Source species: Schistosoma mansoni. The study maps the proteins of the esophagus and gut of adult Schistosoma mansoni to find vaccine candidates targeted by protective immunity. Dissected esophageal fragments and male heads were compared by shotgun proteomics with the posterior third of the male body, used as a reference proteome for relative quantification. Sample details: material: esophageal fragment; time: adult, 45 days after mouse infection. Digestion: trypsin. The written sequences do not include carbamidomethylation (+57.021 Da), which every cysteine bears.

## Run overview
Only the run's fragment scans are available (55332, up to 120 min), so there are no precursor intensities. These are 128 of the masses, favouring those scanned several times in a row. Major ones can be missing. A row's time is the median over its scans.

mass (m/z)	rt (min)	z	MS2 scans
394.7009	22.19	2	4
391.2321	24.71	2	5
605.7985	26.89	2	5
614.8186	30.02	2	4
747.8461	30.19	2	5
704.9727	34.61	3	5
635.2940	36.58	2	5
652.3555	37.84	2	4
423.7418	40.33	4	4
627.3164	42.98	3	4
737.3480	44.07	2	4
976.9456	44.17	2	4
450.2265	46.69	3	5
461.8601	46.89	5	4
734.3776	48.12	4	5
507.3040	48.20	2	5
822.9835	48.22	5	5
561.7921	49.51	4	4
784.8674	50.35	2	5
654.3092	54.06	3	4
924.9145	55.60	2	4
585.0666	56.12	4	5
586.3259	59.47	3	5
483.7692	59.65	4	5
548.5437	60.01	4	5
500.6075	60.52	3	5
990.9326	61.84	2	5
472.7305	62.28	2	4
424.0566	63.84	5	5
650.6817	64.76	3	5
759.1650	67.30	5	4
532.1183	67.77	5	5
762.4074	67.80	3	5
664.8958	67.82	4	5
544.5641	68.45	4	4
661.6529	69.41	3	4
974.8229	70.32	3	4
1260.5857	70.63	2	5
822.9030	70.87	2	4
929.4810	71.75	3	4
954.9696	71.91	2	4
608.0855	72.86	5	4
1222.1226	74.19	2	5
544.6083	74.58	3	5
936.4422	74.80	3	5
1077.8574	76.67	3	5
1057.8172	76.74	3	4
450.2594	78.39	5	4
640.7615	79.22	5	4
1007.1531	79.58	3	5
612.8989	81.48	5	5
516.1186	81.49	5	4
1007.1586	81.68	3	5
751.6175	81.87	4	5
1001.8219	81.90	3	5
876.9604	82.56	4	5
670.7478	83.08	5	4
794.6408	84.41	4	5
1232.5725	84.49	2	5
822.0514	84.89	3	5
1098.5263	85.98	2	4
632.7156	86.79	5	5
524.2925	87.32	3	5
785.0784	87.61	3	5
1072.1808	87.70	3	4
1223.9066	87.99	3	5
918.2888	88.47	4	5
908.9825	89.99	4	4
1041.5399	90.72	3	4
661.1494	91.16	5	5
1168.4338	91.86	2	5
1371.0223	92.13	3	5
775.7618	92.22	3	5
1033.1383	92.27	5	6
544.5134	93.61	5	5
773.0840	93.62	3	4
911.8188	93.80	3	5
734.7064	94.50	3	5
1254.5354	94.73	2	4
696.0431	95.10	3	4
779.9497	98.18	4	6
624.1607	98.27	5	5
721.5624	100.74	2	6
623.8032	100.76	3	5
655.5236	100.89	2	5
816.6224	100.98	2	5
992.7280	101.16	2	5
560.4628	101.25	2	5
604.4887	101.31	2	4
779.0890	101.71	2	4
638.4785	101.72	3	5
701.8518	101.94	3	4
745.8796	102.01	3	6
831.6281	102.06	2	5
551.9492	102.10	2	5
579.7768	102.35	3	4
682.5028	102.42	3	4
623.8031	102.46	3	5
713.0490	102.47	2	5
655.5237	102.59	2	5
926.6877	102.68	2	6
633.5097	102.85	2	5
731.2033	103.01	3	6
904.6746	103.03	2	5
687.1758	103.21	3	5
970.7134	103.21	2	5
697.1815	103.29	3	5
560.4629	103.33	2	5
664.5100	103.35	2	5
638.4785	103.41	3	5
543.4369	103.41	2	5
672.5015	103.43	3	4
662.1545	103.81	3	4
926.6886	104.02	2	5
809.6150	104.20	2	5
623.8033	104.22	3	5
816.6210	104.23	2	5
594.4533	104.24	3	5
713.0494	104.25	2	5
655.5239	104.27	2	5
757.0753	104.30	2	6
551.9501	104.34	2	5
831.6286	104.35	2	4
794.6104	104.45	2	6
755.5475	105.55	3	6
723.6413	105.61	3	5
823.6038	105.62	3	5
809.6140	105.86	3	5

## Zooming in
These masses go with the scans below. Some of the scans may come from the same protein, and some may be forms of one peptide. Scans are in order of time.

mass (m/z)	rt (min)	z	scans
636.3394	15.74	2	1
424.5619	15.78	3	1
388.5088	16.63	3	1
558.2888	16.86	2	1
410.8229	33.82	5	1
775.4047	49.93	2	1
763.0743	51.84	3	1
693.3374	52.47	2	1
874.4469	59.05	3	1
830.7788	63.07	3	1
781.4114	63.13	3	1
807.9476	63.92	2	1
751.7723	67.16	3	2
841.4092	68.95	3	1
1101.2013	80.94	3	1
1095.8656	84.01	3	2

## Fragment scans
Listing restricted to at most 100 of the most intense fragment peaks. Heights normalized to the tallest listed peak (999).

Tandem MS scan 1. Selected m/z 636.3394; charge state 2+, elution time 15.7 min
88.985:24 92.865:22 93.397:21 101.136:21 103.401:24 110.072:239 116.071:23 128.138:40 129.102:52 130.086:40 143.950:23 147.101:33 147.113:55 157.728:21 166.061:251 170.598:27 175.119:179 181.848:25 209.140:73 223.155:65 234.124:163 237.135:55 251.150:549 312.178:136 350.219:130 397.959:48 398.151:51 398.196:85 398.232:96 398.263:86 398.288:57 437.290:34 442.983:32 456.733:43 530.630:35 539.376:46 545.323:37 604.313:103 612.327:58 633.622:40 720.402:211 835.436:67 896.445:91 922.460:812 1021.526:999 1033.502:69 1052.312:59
Identified fragments: 110.072 (Imm-H) | 175.119 (y1) | 209.140 (internal-HV-CO) | 223.155 (a2) | 237.135 (internal-HV) | 251.150 (b2) | 350.219 (b3) | 720.402 (y6) | 922.460 (y8) | 1021.526 (y9)
Peptide: IHVSDSTQTKR
Match confidence: high, 99%

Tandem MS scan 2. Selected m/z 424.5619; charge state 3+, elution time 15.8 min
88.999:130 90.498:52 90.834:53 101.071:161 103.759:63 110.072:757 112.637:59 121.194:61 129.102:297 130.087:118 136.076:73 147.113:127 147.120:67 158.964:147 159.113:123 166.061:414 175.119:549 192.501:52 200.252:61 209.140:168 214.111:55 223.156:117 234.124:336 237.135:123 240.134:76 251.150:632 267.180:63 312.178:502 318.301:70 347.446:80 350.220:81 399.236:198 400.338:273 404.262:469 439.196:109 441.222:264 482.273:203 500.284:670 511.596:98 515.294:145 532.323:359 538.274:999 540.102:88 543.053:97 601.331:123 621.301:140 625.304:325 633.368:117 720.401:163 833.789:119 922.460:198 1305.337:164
Same neutral mass as scan 1, in a different charge state and at about the same time. Shared peaks include that scan's b2, b3, y1, y6 and y8.
Identified fragments: 101.071 (Imm-Q) | 110.072 (Imm-H) | 175.119 (y1) | 223.156 (a2) | 251.150 (b2) | 350.220 (b3) | 404.262 (y3) | 439.196 (internal-HVSD) | 515.294 (y4-NH3) | 532.323 (y4) | 621.301 (b6-H2O) | 633.368 (y5) | 720.401 (y6) | 922.460 (y8)
Peptide: IHVSDSTQTKR
Match confidence: high, 99%
Looks chimeric with: RIETM[Oxidation]SPEHR/3 at m/z 424.54, with 312.178 (y2) | 399.236 (b3) | 441.222 (y3) | 500.284 (b4) | 538.274 (y4) | 625.304 (y5)

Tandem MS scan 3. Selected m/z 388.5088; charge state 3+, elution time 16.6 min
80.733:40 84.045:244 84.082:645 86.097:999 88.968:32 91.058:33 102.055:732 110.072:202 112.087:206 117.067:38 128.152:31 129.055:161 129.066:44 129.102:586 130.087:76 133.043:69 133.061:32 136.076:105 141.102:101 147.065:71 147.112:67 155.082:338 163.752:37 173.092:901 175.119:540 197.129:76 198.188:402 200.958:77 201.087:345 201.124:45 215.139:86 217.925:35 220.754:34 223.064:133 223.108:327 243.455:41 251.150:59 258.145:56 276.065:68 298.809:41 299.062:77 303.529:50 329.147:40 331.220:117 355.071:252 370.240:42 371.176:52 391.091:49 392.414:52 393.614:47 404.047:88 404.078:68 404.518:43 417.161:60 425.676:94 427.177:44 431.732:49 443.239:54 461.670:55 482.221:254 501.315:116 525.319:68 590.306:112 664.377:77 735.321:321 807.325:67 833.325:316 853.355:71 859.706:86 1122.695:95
Identified fragments: 84.045 (Imm-E-H2O) | 86.097 (Imm-L/I) | 102.055 (Imm-E) | 112.087 (Imm-R-NH3) | 133.043 (Imm-C(cam)) | 173.092 (a2) | 175.119 (y1) | 201.087 (b2) | 331.220 (y2) | 391.091 (internal-DCD) | 417.161 (y6-NH3 2+) | 425.676 (y6 2+) | 443.239 (y3-NH3) | 482.221 (y7 2+) | 735.321 (y5) | 833.325 (y6-NH3)
Peptide: AEIDCDERR
Match confidence: high, 99%

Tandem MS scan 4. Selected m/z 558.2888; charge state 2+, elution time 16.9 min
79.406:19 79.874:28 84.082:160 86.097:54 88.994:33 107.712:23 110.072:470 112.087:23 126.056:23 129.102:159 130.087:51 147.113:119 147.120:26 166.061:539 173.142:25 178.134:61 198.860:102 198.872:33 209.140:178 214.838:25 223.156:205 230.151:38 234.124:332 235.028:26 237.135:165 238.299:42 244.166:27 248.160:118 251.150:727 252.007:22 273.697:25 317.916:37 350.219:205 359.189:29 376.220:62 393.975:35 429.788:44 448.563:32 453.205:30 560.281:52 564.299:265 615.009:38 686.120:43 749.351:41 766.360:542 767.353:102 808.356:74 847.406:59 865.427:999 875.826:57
Compared with scan 2, the neutral mass is about 156.10 Da lighter. The peaks in common include that scan's b2 and b3. Moved by the same mass: scan 2's y3 to 248.160 (y2 here), y4 to 376.220 (y3 here), y6 to 564.299 (y5 here), y8 to 766.360 (y7 here).
Identified fragments: 84.082 (Imm-K-NH3) | 86.097 (Imm-L/I) | 110.072 (Imm-H) | 129.102 (y1-H2O) | 130.087 (y1-NH3) | 147.113 (y1) | 209.140 (internal-HV-CO) | 223.156 (a2) | 230.151 (y2-H2O) | 237.135 (internal-HV) | 248.160 (y2) | 251.150 (b2) | 350.219 (b3) | 359.189 (y3-NH3) | 376.220 (y3) | 564.299 (y5) | 766.360 (y7) | 865.427 (y8)
Peptide: IHVSDSTQTK
Match confidence: high, 99%

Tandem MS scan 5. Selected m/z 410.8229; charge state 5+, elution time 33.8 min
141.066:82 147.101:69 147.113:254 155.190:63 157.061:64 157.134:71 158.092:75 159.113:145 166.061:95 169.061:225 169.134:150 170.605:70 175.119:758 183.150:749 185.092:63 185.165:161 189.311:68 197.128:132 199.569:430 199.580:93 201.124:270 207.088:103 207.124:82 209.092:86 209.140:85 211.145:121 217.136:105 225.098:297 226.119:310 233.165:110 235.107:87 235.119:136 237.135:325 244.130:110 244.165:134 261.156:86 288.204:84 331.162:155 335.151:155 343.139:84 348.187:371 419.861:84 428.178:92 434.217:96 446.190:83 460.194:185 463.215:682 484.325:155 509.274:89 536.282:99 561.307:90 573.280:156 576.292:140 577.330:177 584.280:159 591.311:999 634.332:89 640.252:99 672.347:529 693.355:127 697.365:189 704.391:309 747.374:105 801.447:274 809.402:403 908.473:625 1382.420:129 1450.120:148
Identified fragments: 147.113 (y1) | 169.061 (b2-H2O) | 169.134 (internal-VP-CO) | 183.150 (internal-PI-CO) | 197.128 (internal-VP) | 207.088 (internal-HS-H2O) | 207.124 (internal-PH-CO) | 209.140 (internal-VH-CO) | 211.145 (internal-PI) | 225.098 (internal-HS) | 235.119 (internal-PH) | 237.135 (internal-VH) | 244.130 (y2-NH3) | 261.156 (y2) | 331.162 (y3-NH3) | 348.187 (y3) | 446.190 (y4-NH3) | 460.194 (b5-H2O) | 463.215 (y4) | 573.280 (b6-H2O) | 591.311 (y5) | 672.347 (b7-H2O) | 704.391 (y6) | 801.447 (y7) | 809.402 (b8-H2O) | 908.473 (b9-H2O)
Peptide: EGGPHLVHVHSVPIKDSNK
Match confidence: fairly high, 90%

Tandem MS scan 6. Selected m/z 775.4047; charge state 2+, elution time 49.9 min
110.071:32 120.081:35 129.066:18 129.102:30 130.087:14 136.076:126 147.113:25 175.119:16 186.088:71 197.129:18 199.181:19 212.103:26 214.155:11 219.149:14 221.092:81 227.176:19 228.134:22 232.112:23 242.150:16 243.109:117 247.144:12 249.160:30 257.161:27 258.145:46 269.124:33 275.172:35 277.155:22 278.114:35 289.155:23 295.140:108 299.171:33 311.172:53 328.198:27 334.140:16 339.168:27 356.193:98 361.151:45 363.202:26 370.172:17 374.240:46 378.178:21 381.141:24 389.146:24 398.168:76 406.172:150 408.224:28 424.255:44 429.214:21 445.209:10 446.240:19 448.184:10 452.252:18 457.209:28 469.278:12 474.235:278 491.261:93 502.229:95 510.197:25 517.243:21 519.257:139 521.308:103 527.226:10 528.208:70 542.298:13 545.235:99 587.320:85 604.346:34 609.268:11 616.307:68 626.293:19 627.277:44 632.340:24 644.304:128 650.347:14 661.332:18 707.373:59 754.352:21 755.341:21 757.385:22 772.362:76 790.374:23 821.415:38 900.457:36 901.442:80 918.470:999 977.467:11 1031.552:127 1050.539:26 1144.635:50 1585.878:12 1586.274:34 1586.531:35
Identified fragments: 120.081 (Imm-F) | 129.102 (y1-H2O) | 130.087 (y1-NH3) | 136.076 (Imm-Y) | 147.113 (y1) | 186.088 (internal-GQ) | 199.181 (internal-LI-CO) | 212.103 (internal-PN) | 214.155 (internal-QL-CO) | 219.149 (internal-FV-CO) | 221.092 (b2) | 227.176 (internal-LI) | 228.134 (internal-VQ) | 242.150 (internal-QL) | 243.109 (internal-GGQ) | 247.144 (internal-FV) | 257.161 (y2-H2O) | 258.145 (y2-NH3) | 269.124 (internal-PNG) | 275.172 (y2) | 278.114 (b3) | 299.171 (internal-GQL) | 334.140 (internal-GEF) | 356.193 (internal-GGQL) | 374.240 (y3) | 378.178 (a4) | 389.146 (b4-NH3) | 398.168 (internal-PNGE) | 406.172 (b4) | 448.184 (internal-NGEF) | 491.261 (a5) | 502.229 (b5-NH3) | 519.257 (b5) | 521.308 (y4) | 545.235 (internal-PNGEF) | 604.346 (a6) | 632.340 (b6) | 644.304 (internal-PNGEFV) | 650.347 (y5) | 707.373 (y6) | 821.415 (y7) | 900.457 (b9) | 901.442 (y8-NH3) | 918.470 (y8) | 1031.552 (y9) | 1144.635 (y10)
Peptide: YGGQLIPNGEFVQK
Match confidence: high, 99%

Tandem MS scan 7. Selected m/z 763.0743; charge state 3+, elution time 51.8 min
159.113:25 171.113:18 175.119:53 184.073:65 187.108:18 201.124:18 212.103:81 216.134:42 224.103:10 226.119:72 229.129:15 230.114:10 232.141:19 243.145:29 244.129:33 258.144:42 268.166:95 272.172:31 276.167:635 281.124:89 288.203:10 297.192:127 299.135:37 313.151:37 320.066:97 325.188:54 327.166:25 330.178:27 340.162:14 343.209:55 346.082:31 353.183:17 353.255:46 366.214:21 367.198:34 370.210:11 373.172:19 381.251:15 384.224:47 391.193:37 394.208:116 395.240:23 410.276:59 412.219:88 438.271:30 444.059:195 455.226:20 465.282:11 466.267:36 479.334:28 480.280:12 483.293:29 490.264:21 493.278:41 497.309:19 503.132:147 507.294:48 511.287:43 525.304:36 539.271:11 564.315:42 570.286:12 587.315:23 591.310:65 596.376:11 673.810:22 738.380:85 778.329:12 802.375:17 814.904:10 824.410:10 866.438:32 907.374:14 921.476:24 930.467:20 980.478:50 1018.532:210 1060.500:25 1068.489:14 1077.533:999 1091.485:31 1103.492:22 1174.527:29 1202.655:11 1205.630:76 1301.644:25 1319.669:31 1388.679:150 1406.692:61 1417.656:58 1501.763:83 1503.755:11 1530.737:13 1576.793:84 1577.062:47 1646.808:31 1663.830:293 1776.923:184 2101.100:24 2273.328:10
Identified fragments: 159.113 (a2) | 171.113 (internal-GL) | 175.119 (y1) | 187.108 (b2) | 201.124 (internal-IS) | 212.103 (internal-PN) | 216.134 (a3) | 226.119 (b3-H2O) | 243.145 (internal-NK) | 244.129 (b3) | 258.144 (internal-ISG) | 268.166 (internal-PGL) | 276.167 (y2) | 299.135 (internal-SGPG) | 325.188 (internal-GPGL) | 330.178 (internal-SNK) | 340.162 (internal-PNQ) | 381.251 (internal-PGLI) | 391.193 (y3) | 483.293 (a6) | 490.264 (y4) | 493.278 (b6-H2O) | 511.287 (b6) | 525.304 (internal-PGLISG) | 539.271 (y9 2+) | 591.310 (y5) | 738.380 (y6) | 866.438 (y7) | 980.478 (y8) | 1060.500 (y9-NH3) | 1077.533 (y9) | 1205.630 (y10) | 1319.669 (y11) | 1388.679 (y12-H2O) | 1406.692 (y12) | 1501.763 (y13-H2O) | 1576.793 (y14) | 1646.808 (y15-NH3) | 1663.830 (y15) | 1776.923 (y16) | 2101.100 (y20)
Peptide: VSGPGLISGLSNKPNQFTVDTR
Match confidence: high, 99%

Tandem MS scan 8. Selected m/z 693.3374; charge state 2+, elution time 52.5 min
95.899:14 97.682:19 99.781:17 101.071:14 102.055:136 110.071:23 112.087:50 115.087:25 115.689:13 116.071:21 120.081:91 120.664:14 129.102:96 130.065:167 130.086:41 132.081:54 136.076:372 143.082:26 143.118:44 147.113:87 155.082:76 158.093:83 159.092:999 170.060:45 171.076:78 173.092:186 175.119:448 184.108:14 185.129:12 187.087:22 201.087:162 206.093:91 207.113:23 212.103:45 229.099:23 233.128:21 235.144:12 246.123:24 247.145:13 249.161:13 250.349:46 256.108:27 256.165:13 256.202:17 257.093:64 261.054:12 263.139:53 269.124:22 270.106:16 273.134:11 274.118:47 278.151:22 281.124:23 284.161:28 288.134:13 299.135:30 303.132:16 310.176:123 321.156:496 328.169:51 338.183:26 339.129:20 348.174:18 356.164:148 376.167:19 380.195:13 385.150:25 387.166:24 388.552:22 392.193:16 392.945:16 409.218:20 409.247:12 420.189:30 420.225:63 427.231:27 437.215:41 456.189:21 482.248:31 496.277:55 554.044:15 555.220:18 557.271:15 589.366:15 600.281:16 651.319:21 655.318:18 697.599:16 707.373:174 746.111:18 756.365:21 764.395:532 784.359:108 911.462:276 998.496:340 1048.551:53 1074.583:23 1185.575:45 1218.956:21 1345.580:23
Identified fragments: 102.055 (Imm-E) | 120.081 (Imm-F) | 129.102 (y1-H2O) | 130.086 (y1-NH3) | 136.076 (Imm-Y) | 147.113 (y1) | 155.082 (internal-GP) | 159.092 (Imm-W) | 173.092 (a2) | 184.108 (internal-PN-CO) | 201.087 (b2) | 212.103 (internal-PN) | 235.144 (internal-VY-CO) | 246.123 (internal-WS-CO) | 256.108 (internal-WS-H2O) | 263.139 (internal-VY) | 269.124 (internal-GPN) | 274.118 (internal-WS) | 281.124 (internal-PNS-H2O) | 299.135 (internal-PNS) | 310.176 (y2) | 387.166 (b3) | 409.247 (y3) | 456.189 (b4-H2O) | 496.277 (y4) | 707.373 (y6) | 764.395 (y7) | 911.462 (y8) | 998.496 (y9)
Peptide: AEWSFGPNSVYK isolated at M+1
Match confidence: fairly high, 90%

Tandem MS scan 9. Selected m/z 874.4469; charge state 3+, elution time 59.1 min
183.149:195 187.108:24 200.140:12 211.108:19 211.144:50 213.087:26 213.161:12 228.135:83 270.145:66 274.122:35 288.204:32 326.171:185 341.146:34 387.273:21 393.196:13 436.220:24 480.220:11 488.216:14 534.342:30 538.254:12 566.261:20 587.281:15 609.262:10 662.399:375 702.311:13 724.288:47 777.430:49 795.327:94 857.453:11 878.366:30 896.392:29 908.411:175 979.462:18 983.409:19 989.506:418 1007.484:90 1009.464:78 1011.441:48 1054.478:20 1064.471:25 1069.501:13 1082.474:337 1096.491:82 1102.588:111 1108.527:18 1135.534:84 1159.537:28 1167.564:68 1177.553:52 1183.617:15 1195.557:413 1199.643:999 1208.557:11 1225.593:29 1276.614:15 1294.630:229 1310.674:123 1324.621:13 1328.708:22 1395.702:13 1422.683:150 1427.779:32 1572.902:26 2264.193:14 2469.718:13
Identified fragments: 183.149 (internal-PI-CO) | 187.108 (b2) | 200.140 (internal-VQ-CO) | 211.144 (internal-PI) | 213.087 (internal-DP) | 213.161 (internal-IV) | 228.135 (internal-VQ) | 270.145 (b3-H2O) | 288.204 (y2) | 326.171 (internal-PID) | 341.146 (internal-PDQ) | 387.273 (y3) | 480.220 (internal-PSGTH) | 488.216 (internal-PDQF) | 534.342 (y4) | 538.254 (internal-PIDPD) | 587.281 (internal-PDQFV) | 609.262 (internal-PSGTHE) | 662.399 (y5) | 777.430 (y6) | 857.453 (y7-NH3) | 989.506 (y8) | 1011.441 (b10) | 1054.478 (a11) | 1064.471 (b11-H2O) | 1082.474 (b11) | 1102.588 (y9) | 1167.564 (b22 2+) | 1177.553 (b12-H2O) | 1195.557 (b12) | 1199.643 (y10) | 1276.614 (b13-H2O) | 1294.630 (b13) | 1310.674 (y11-NH3) | 1422.683 (b14)
Peptide: VSTPSGTHEDAIVQPIDPDQFVIR
Match confidence: high, 99%

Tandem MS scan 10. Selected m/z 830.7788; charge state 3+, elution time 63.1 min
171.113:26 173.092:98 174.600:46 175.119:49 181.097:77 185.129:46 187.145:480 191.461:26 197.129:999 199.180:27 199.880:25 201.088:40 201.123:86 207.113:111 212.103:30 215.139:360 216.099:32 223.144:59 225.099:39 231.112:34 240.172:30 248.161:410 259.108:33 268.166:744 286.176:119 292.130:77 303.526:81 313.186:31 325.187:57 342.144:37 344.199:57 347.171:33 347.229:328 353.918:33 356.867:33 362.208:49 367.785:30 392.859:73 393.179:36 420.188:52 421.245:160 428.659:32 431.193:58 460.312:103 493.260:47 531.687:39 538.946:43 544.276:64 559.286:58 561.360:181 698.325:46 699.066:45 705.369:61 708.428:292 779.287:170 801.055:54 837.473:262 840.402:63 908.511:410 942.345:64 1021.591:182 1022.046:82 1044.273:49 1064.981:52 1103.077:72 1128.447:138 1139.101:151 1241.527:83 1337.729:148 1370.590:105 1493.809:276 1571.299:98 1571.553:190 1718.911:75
Identified fragments: 171.113 (internal-GL) | 173.092 (internal-TA) | 185.129 (internal-LA) | 187.145 (a2) | 197.129 (b2-H2O) | 201.088 (internal-AE) | 201.123 (internal-LS) | 212.103 (internal-GPG) | 215.139 (b2) | 216.099 (internal-SQ) | 225.099 (internal-SH) | 248.161 (y2) | 268.166 (b3-H2O) | 286.176 (b3) | 292.130 (internal-AYG) | 313.186 (internal-QLA) | 325.187 (internal-GPGL) | 344.199 (internal-FTI-H2O) | 347.229 (y3) | 362.208 (internal-FTI) | 393.179 (internal-TAYG) | 460.312 (y4) | 561.360 (y5) | 708.428 (y6) | 837.473 (y7) | 908.511 (y8) | 1021.591 (y9) | 1103.077 (y21 2+) | 1337.729 (y12) | 1493.809 (y14)
Peptide: ITAYGPGLSHGVTSQLAEFTIVTK
Match confidence: high, 99%

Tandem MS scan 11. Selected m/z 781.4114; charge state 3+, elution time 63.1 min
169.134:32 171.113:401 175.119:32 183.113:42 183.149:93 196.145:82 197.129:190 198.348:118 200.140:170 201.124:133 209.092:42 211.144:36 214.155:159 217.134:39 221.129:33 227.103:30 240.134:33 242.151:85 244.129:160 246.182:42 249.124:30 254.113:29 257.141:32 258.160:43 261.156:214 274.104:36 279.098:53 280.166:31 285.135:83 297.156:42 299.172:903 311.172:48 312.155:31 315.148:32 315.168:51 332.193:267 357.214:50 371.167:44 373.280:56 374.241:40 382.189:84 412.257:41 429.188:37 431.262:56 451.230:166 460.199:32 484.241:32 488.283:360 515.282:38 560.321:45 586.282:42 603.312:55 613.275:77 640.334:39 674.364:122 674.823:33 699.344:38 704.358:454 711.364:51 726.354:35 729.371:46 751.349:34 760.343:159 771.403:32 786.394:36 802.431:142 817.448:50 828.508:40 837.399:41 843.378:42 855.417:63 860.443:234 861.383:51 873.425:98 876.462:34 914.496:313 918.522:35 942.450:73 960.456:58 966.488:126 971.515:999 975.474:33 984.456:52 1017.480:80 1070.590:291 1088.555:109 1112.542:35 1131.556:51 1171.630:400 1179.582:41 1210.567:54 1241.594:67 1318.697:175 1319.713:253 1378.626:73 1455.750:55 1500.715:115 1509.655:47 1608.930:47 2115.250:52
Identified fragments: 171.113 (b2) | 183.113 (internal-IS-H2O) | 183.149 (internal-PI-CO) | 201.124 (internal-IS) | 211.144 (internal-PI) | 214.155 (internal-IQ-CO) | 221.129 (internal-FT-CO) | 242.151 (internal-IQ) | 244.129 (y2-NH3) | 249.124 (internal-FT) | 257.141 (internal-FH-CO) | 261.156 (y2) | 274.104 (internal-TDG) | 285.135 (internal-FH) | 299.172 (b3) | 315.168 (y3-NH3) | 332.193 (y3) | 382.189 (internal-PFH) | 412.257 (b4) | 431.262 (y4) | 484.241 (internal-PITDG) | 488.283 (y5) | 586.282 (y6-NH3) | 603.312 (y6) | 704.358 (y7) | 729.371 (internal-PFHFTV) | 817.448 (y8) | 914.496 (y9) | 971.515 (y10) | 1070.590 (y11) | 1171.630 (y12) | 1318.697 (y13) | 1455.750 (y14)
Peptide: GIQISGSPFHFTVGPITDGVANK
Match confidence: high, 99%

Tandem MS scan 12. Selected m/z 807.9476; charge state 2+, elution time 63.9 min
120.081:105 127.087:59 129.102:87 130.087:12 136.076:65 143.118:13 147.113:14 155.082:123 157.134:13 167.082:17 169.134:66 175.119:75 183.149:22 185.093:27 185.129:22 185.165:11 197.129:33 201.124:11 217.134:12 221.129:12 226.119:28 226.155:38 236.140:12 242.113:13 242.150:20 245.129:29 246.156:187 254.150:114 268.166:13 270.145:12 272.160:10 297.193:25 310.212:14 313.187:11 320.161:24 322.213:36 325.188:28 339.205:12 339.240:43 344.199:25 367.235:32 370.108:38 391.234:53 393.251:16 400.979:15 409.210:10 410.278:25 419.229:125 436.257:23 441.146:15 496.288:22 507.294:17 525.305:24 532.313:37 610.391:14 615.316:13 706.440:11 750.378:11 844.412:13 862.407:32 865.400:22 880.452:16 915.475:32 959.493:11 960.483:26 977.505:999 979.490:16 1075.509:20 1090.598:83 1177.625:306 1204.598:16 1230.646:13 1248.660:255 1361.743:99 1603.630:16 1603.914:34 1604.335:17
Identified fragments: 120.081 (Imm-F) | 127.087 (a2) | 155.082 (b2) | 157.134 (internal-LA-CO) | 169.134 (internal-PV-CO) | 175.119 (y1) | 185.129 (internal-LA) | 197.129 (internal-PV) | 201.124 (internal-SL) | 226.155 (a3) | 236.140 (b3-H2O) | 246.156 (y2) | 254.150 (b3) | 270.145 (internal-PAT) | 272.160 (internal-LAS) | 310.212 (internal-PVL) | 320.161 (internal-ATF) | 339.240 (a4) | 367.235 (b4) | 507.294 (b6-H2O) | 525.305 (b6) | 880.452 (y8) | 959.493 (y9-H2O) | 960.483 (y9-NH3) | 977.505 (y9) | 1090.598 (y10) | 1177.625 (y11) | 1230.646 (y12-H2O) | 1248.660 (y12) | 1361.743 (y13)
Peptide: GPVLASLPATFTVDAR
Match confidence: high, 99%

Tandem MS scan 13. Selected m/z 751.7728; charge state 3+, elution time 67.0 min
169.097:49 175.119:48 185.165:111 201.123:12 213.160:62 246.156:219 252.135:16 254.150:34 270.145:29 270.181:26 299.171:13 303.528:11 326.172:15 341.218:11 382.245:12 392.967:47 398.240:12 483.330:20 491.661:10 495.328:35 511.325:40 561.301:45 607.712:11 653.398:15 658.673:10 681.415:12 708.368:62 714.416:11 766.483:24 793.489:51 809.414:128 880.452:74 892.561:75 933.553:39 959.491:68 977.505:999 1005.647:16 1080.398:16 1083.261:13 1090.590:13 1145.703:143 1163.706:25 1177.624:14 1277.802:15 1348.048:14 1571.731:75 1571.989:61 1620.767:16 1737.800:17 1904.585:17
Against scan 12, this peptide measures about 638.42 Da heavier. Recurring here: scan 12's y1, y2, y8, y9, y10 and y11. Moved by the same mass: that scan's b2 to 793.489 (b9 here), b3 to 892.561 (b10 here), b4 to 1005.647 (b11 here), b6 to 1163.706 (b13 here).
Identified fragments: 169.097 (internal-PA) | 175.119 (y1) | 185.165 (a2) | 201.123 (internal-SL) | 213.160 (b2) | 246.156 (y2) | 252.135 (internal-PAT-H2O) | 254.150 (internal-GPV) | 270.145 (internal-PAT) | 270.181 (b3) | 299.171 (internal-LGAG) | 341.218 (b4) | 382.245 (internal-KGPV) | 398.240 (b5) | 483.330 (a6) | 511.325 (b6) | 561.301 (y5) | 708.368 (y6) | 793.489 (b9) | 809.414 (y7) | 880.452 (y8) | 892.561 (b10) | 959.491 (y9-H2O) | 977.505 (y9) | 1005.647 (b11) | 1090.590 (y10) | 1145.703 (b13-H2O) | 1163.706 (b13) | 1177.624 (y11)
Peptide: VLGAGIKGPVLASLPATFTVDAR
Match confidence: high, 99%

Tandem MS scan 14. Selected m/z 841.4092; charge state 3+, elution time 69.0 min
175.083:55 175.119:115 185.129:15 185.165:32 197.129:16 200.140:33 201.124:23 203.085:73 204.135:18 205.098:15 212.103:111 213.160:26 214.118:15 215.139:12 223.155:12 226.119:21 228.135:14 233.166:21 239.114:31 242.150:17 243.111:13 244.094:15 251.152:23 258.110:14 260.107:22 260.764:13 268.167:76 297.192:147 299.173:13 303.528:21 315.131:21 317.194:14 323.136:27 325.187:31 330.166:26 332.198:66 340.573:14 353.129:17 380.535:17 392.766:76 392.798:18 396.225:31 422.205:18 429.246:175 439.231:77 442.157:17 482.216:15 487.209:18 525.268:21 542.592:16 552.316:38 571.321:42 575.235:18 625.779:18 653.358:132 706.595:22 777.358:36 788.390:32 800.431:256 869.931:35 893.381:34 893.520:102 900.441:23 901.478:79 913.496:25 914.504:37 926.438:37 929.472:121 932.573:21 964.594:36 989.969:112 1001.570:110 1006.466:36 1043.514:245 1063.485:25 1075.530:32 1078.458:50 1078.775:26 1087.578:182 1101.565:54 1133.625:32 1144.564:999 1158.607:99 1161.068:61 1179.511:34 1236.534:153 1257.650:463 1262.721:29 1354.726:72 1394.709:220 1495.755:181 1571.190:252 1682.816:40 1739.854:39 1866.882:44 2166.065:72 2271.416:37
Identified fragments: 175.119 (y1) | 197.129 (internal-IT-H2O) | 203.085 (b2) | 212.103 (internal-GPG) | 215.139 (internal-IT) | 223.155 (internal-HI-CO) | 239.114 (internal-TH) | 242.150 (internal-LQ) | 244.094 (internal-NE) | 251.152 (internal-HI) | 258.110 (internal-QE) | 260.107 (b3) | 268.167 (internal-PGL) | 299.173 (internal-GLQ) | 315.131 (internal-QEG) | 325.187 (internal-GPGL) | 396.225 (internal-PGLQ) | 422.205 (y3-NH3) | 439.231 (y3) | 482.216 (internal-GWTH) | 525.268 (internal-FTIY) | 552.316 (y4) | 653.358 (y5) | 800.431 (y6) | 869.931 (y14 2+) | 926.438 (b17-H2O 2+) | 929.472 (y7) | 989.969 (y16-NH3 2+) | 1043.514 (y8) | 1144.564 (y9) | 1257.650 (y10) | 1394.709 (y11) | 1495.755 (y12) | 2166.065 (y18)
Peptide: AMGPGLQEGWTHITNEFTIYTR
Match confidence: high, 99%

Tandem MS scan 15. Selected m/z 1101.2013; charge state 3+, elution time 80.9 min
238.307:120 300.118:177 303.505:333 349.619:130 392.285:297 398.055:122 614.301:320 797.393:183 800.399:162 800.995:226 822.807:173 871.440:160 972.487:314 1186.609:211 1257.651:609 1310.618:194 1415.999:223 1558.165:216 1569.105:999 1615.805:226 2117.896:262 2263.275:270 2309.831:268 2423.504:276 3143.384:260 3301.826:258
Identified fragments: 300.118 (internal-PSD) | 614.301 (y6) | 800.399 (y8) | 871.440 (y9) | 972.487 (y10) | 1186.609 (y12) | 1257.651 (y13)
Peptide: SQVSM[Oxidation]GAPSDIALEAVDEDIATLTASVHSASGR
Match confidence: low, 60%

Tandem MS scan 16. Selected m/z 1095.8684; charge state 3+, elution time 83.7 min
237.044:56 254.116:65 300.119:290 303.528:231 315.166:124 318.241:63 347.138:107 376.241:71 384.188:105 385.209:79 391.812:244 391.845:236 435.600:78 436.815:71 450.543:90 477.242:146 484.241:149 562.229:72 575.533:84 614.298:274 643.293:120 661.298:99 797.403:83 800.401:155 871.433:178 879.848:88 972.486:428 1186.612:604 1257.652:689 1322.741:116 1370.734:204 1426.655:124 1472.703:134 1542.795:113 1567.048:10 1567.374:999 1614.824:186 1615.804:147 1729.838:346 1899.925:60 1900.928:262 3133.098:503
Identified fragments: 300.119 (internal-PSD) | 315.166 (b3) | 347.138 (internal-SMGA) | 384.188 (b4-H2O) | 385.209 (internal-ALEA) | 477.242 (y5) | 484.241 (internal-PSDIA) | 614.298 (y6) | 643.293 (b7-H2O) | 661.298 (b7) | 800.401 (y8) | 871.433 (y9) | 972.486 (y10) | 1186.612 (y12) | 1257.652 (y13) | 1370.734 (y14) | 1614.824 (y16) | 1729.838 (y17) | 1899.925 (y19)
Peptide: SQVSMGAPSDIALEAVDEDIATLTASVHSASGR
Match confidence: fairly high, 90%

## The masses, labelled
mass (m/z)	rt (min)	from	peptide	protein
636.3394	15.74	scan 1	IHVSDSTQTKR	Filamin-related (A0A5K4F659)
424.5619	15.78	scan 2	IHVSDSTQTKR	Filamin-related (A0A5K4F659)
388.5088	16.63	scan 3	AEIDCDERR	Filamin-related (A0A5K4F659)
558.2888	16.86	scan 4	IHVSDSTQTK	Filamin-related (A0A5K4F659)
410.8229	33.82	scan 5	EGGPHLVHVHSVPIKDSNK	Filamin-related (A0A5K4F659)
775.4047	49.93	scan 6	YGGQLIPNGEFVQK	Filamin-related (A0A5K4F659)
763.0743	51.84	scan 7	VSGPGLISGLSNKPNQFTVDTR	Filamin-related (A0A5K4F659)
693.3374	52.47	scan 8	AEWSFGPNSVYK isolated at M+1	Filamin-related (A0A5K4F659)
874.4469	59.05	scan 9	VSTPSGTHEDAIVQPIDPDQFVIR	Filamin-related (A0A5K4F659)
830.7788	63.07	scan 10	ITAYGPGLSHGVTSQLAEFTIVTK	Filamin-related (A0A5K4F659)
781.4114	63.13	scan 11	GIQISGSPFHFTVGPITDGVANK	Filamin-related (A0A5K4F659)
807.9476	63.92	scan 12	GPVLASLPATFTVDAR	Filamin-related (A0A5K4F659)
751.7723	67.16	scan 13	VLGAGIKGPVLASLPATFTVDAR	Filamin-related (A0A5K4F659)
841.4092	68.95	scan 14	AMGPGLQEGWTHITNEFTIYTR	Filamin-related (A0A5K4F659)
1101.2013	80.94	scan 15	SQVSM[Oxidation]GAPSDIALEAVDEDIATLTASVHSASGR (uncertain)	Filamin-related (A0A5K4F659), if the peptide is right
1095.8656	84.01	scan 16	SQVSMGAPSDIALEAVDEDIATLTASVHSASGR	Filamin-related (A0A5K4F659)

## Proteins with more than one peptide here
- Scans 1, 2, 3, 4, 5, 6, 7, 8, 9, 10, 11, 12, 13, 14 and 16: 14 peptides of Filamin-related (A0A5K4F659). These scans cover residues 1587-1609, 1785-1798, 1907-1930, 1999-2031, 2090-2111, 2258-2280, 2283-2304, 2321-2329, 2363-2373, 2423-2446 and 2451-2481 of its 2723 residues. Scan 15 may belong here too.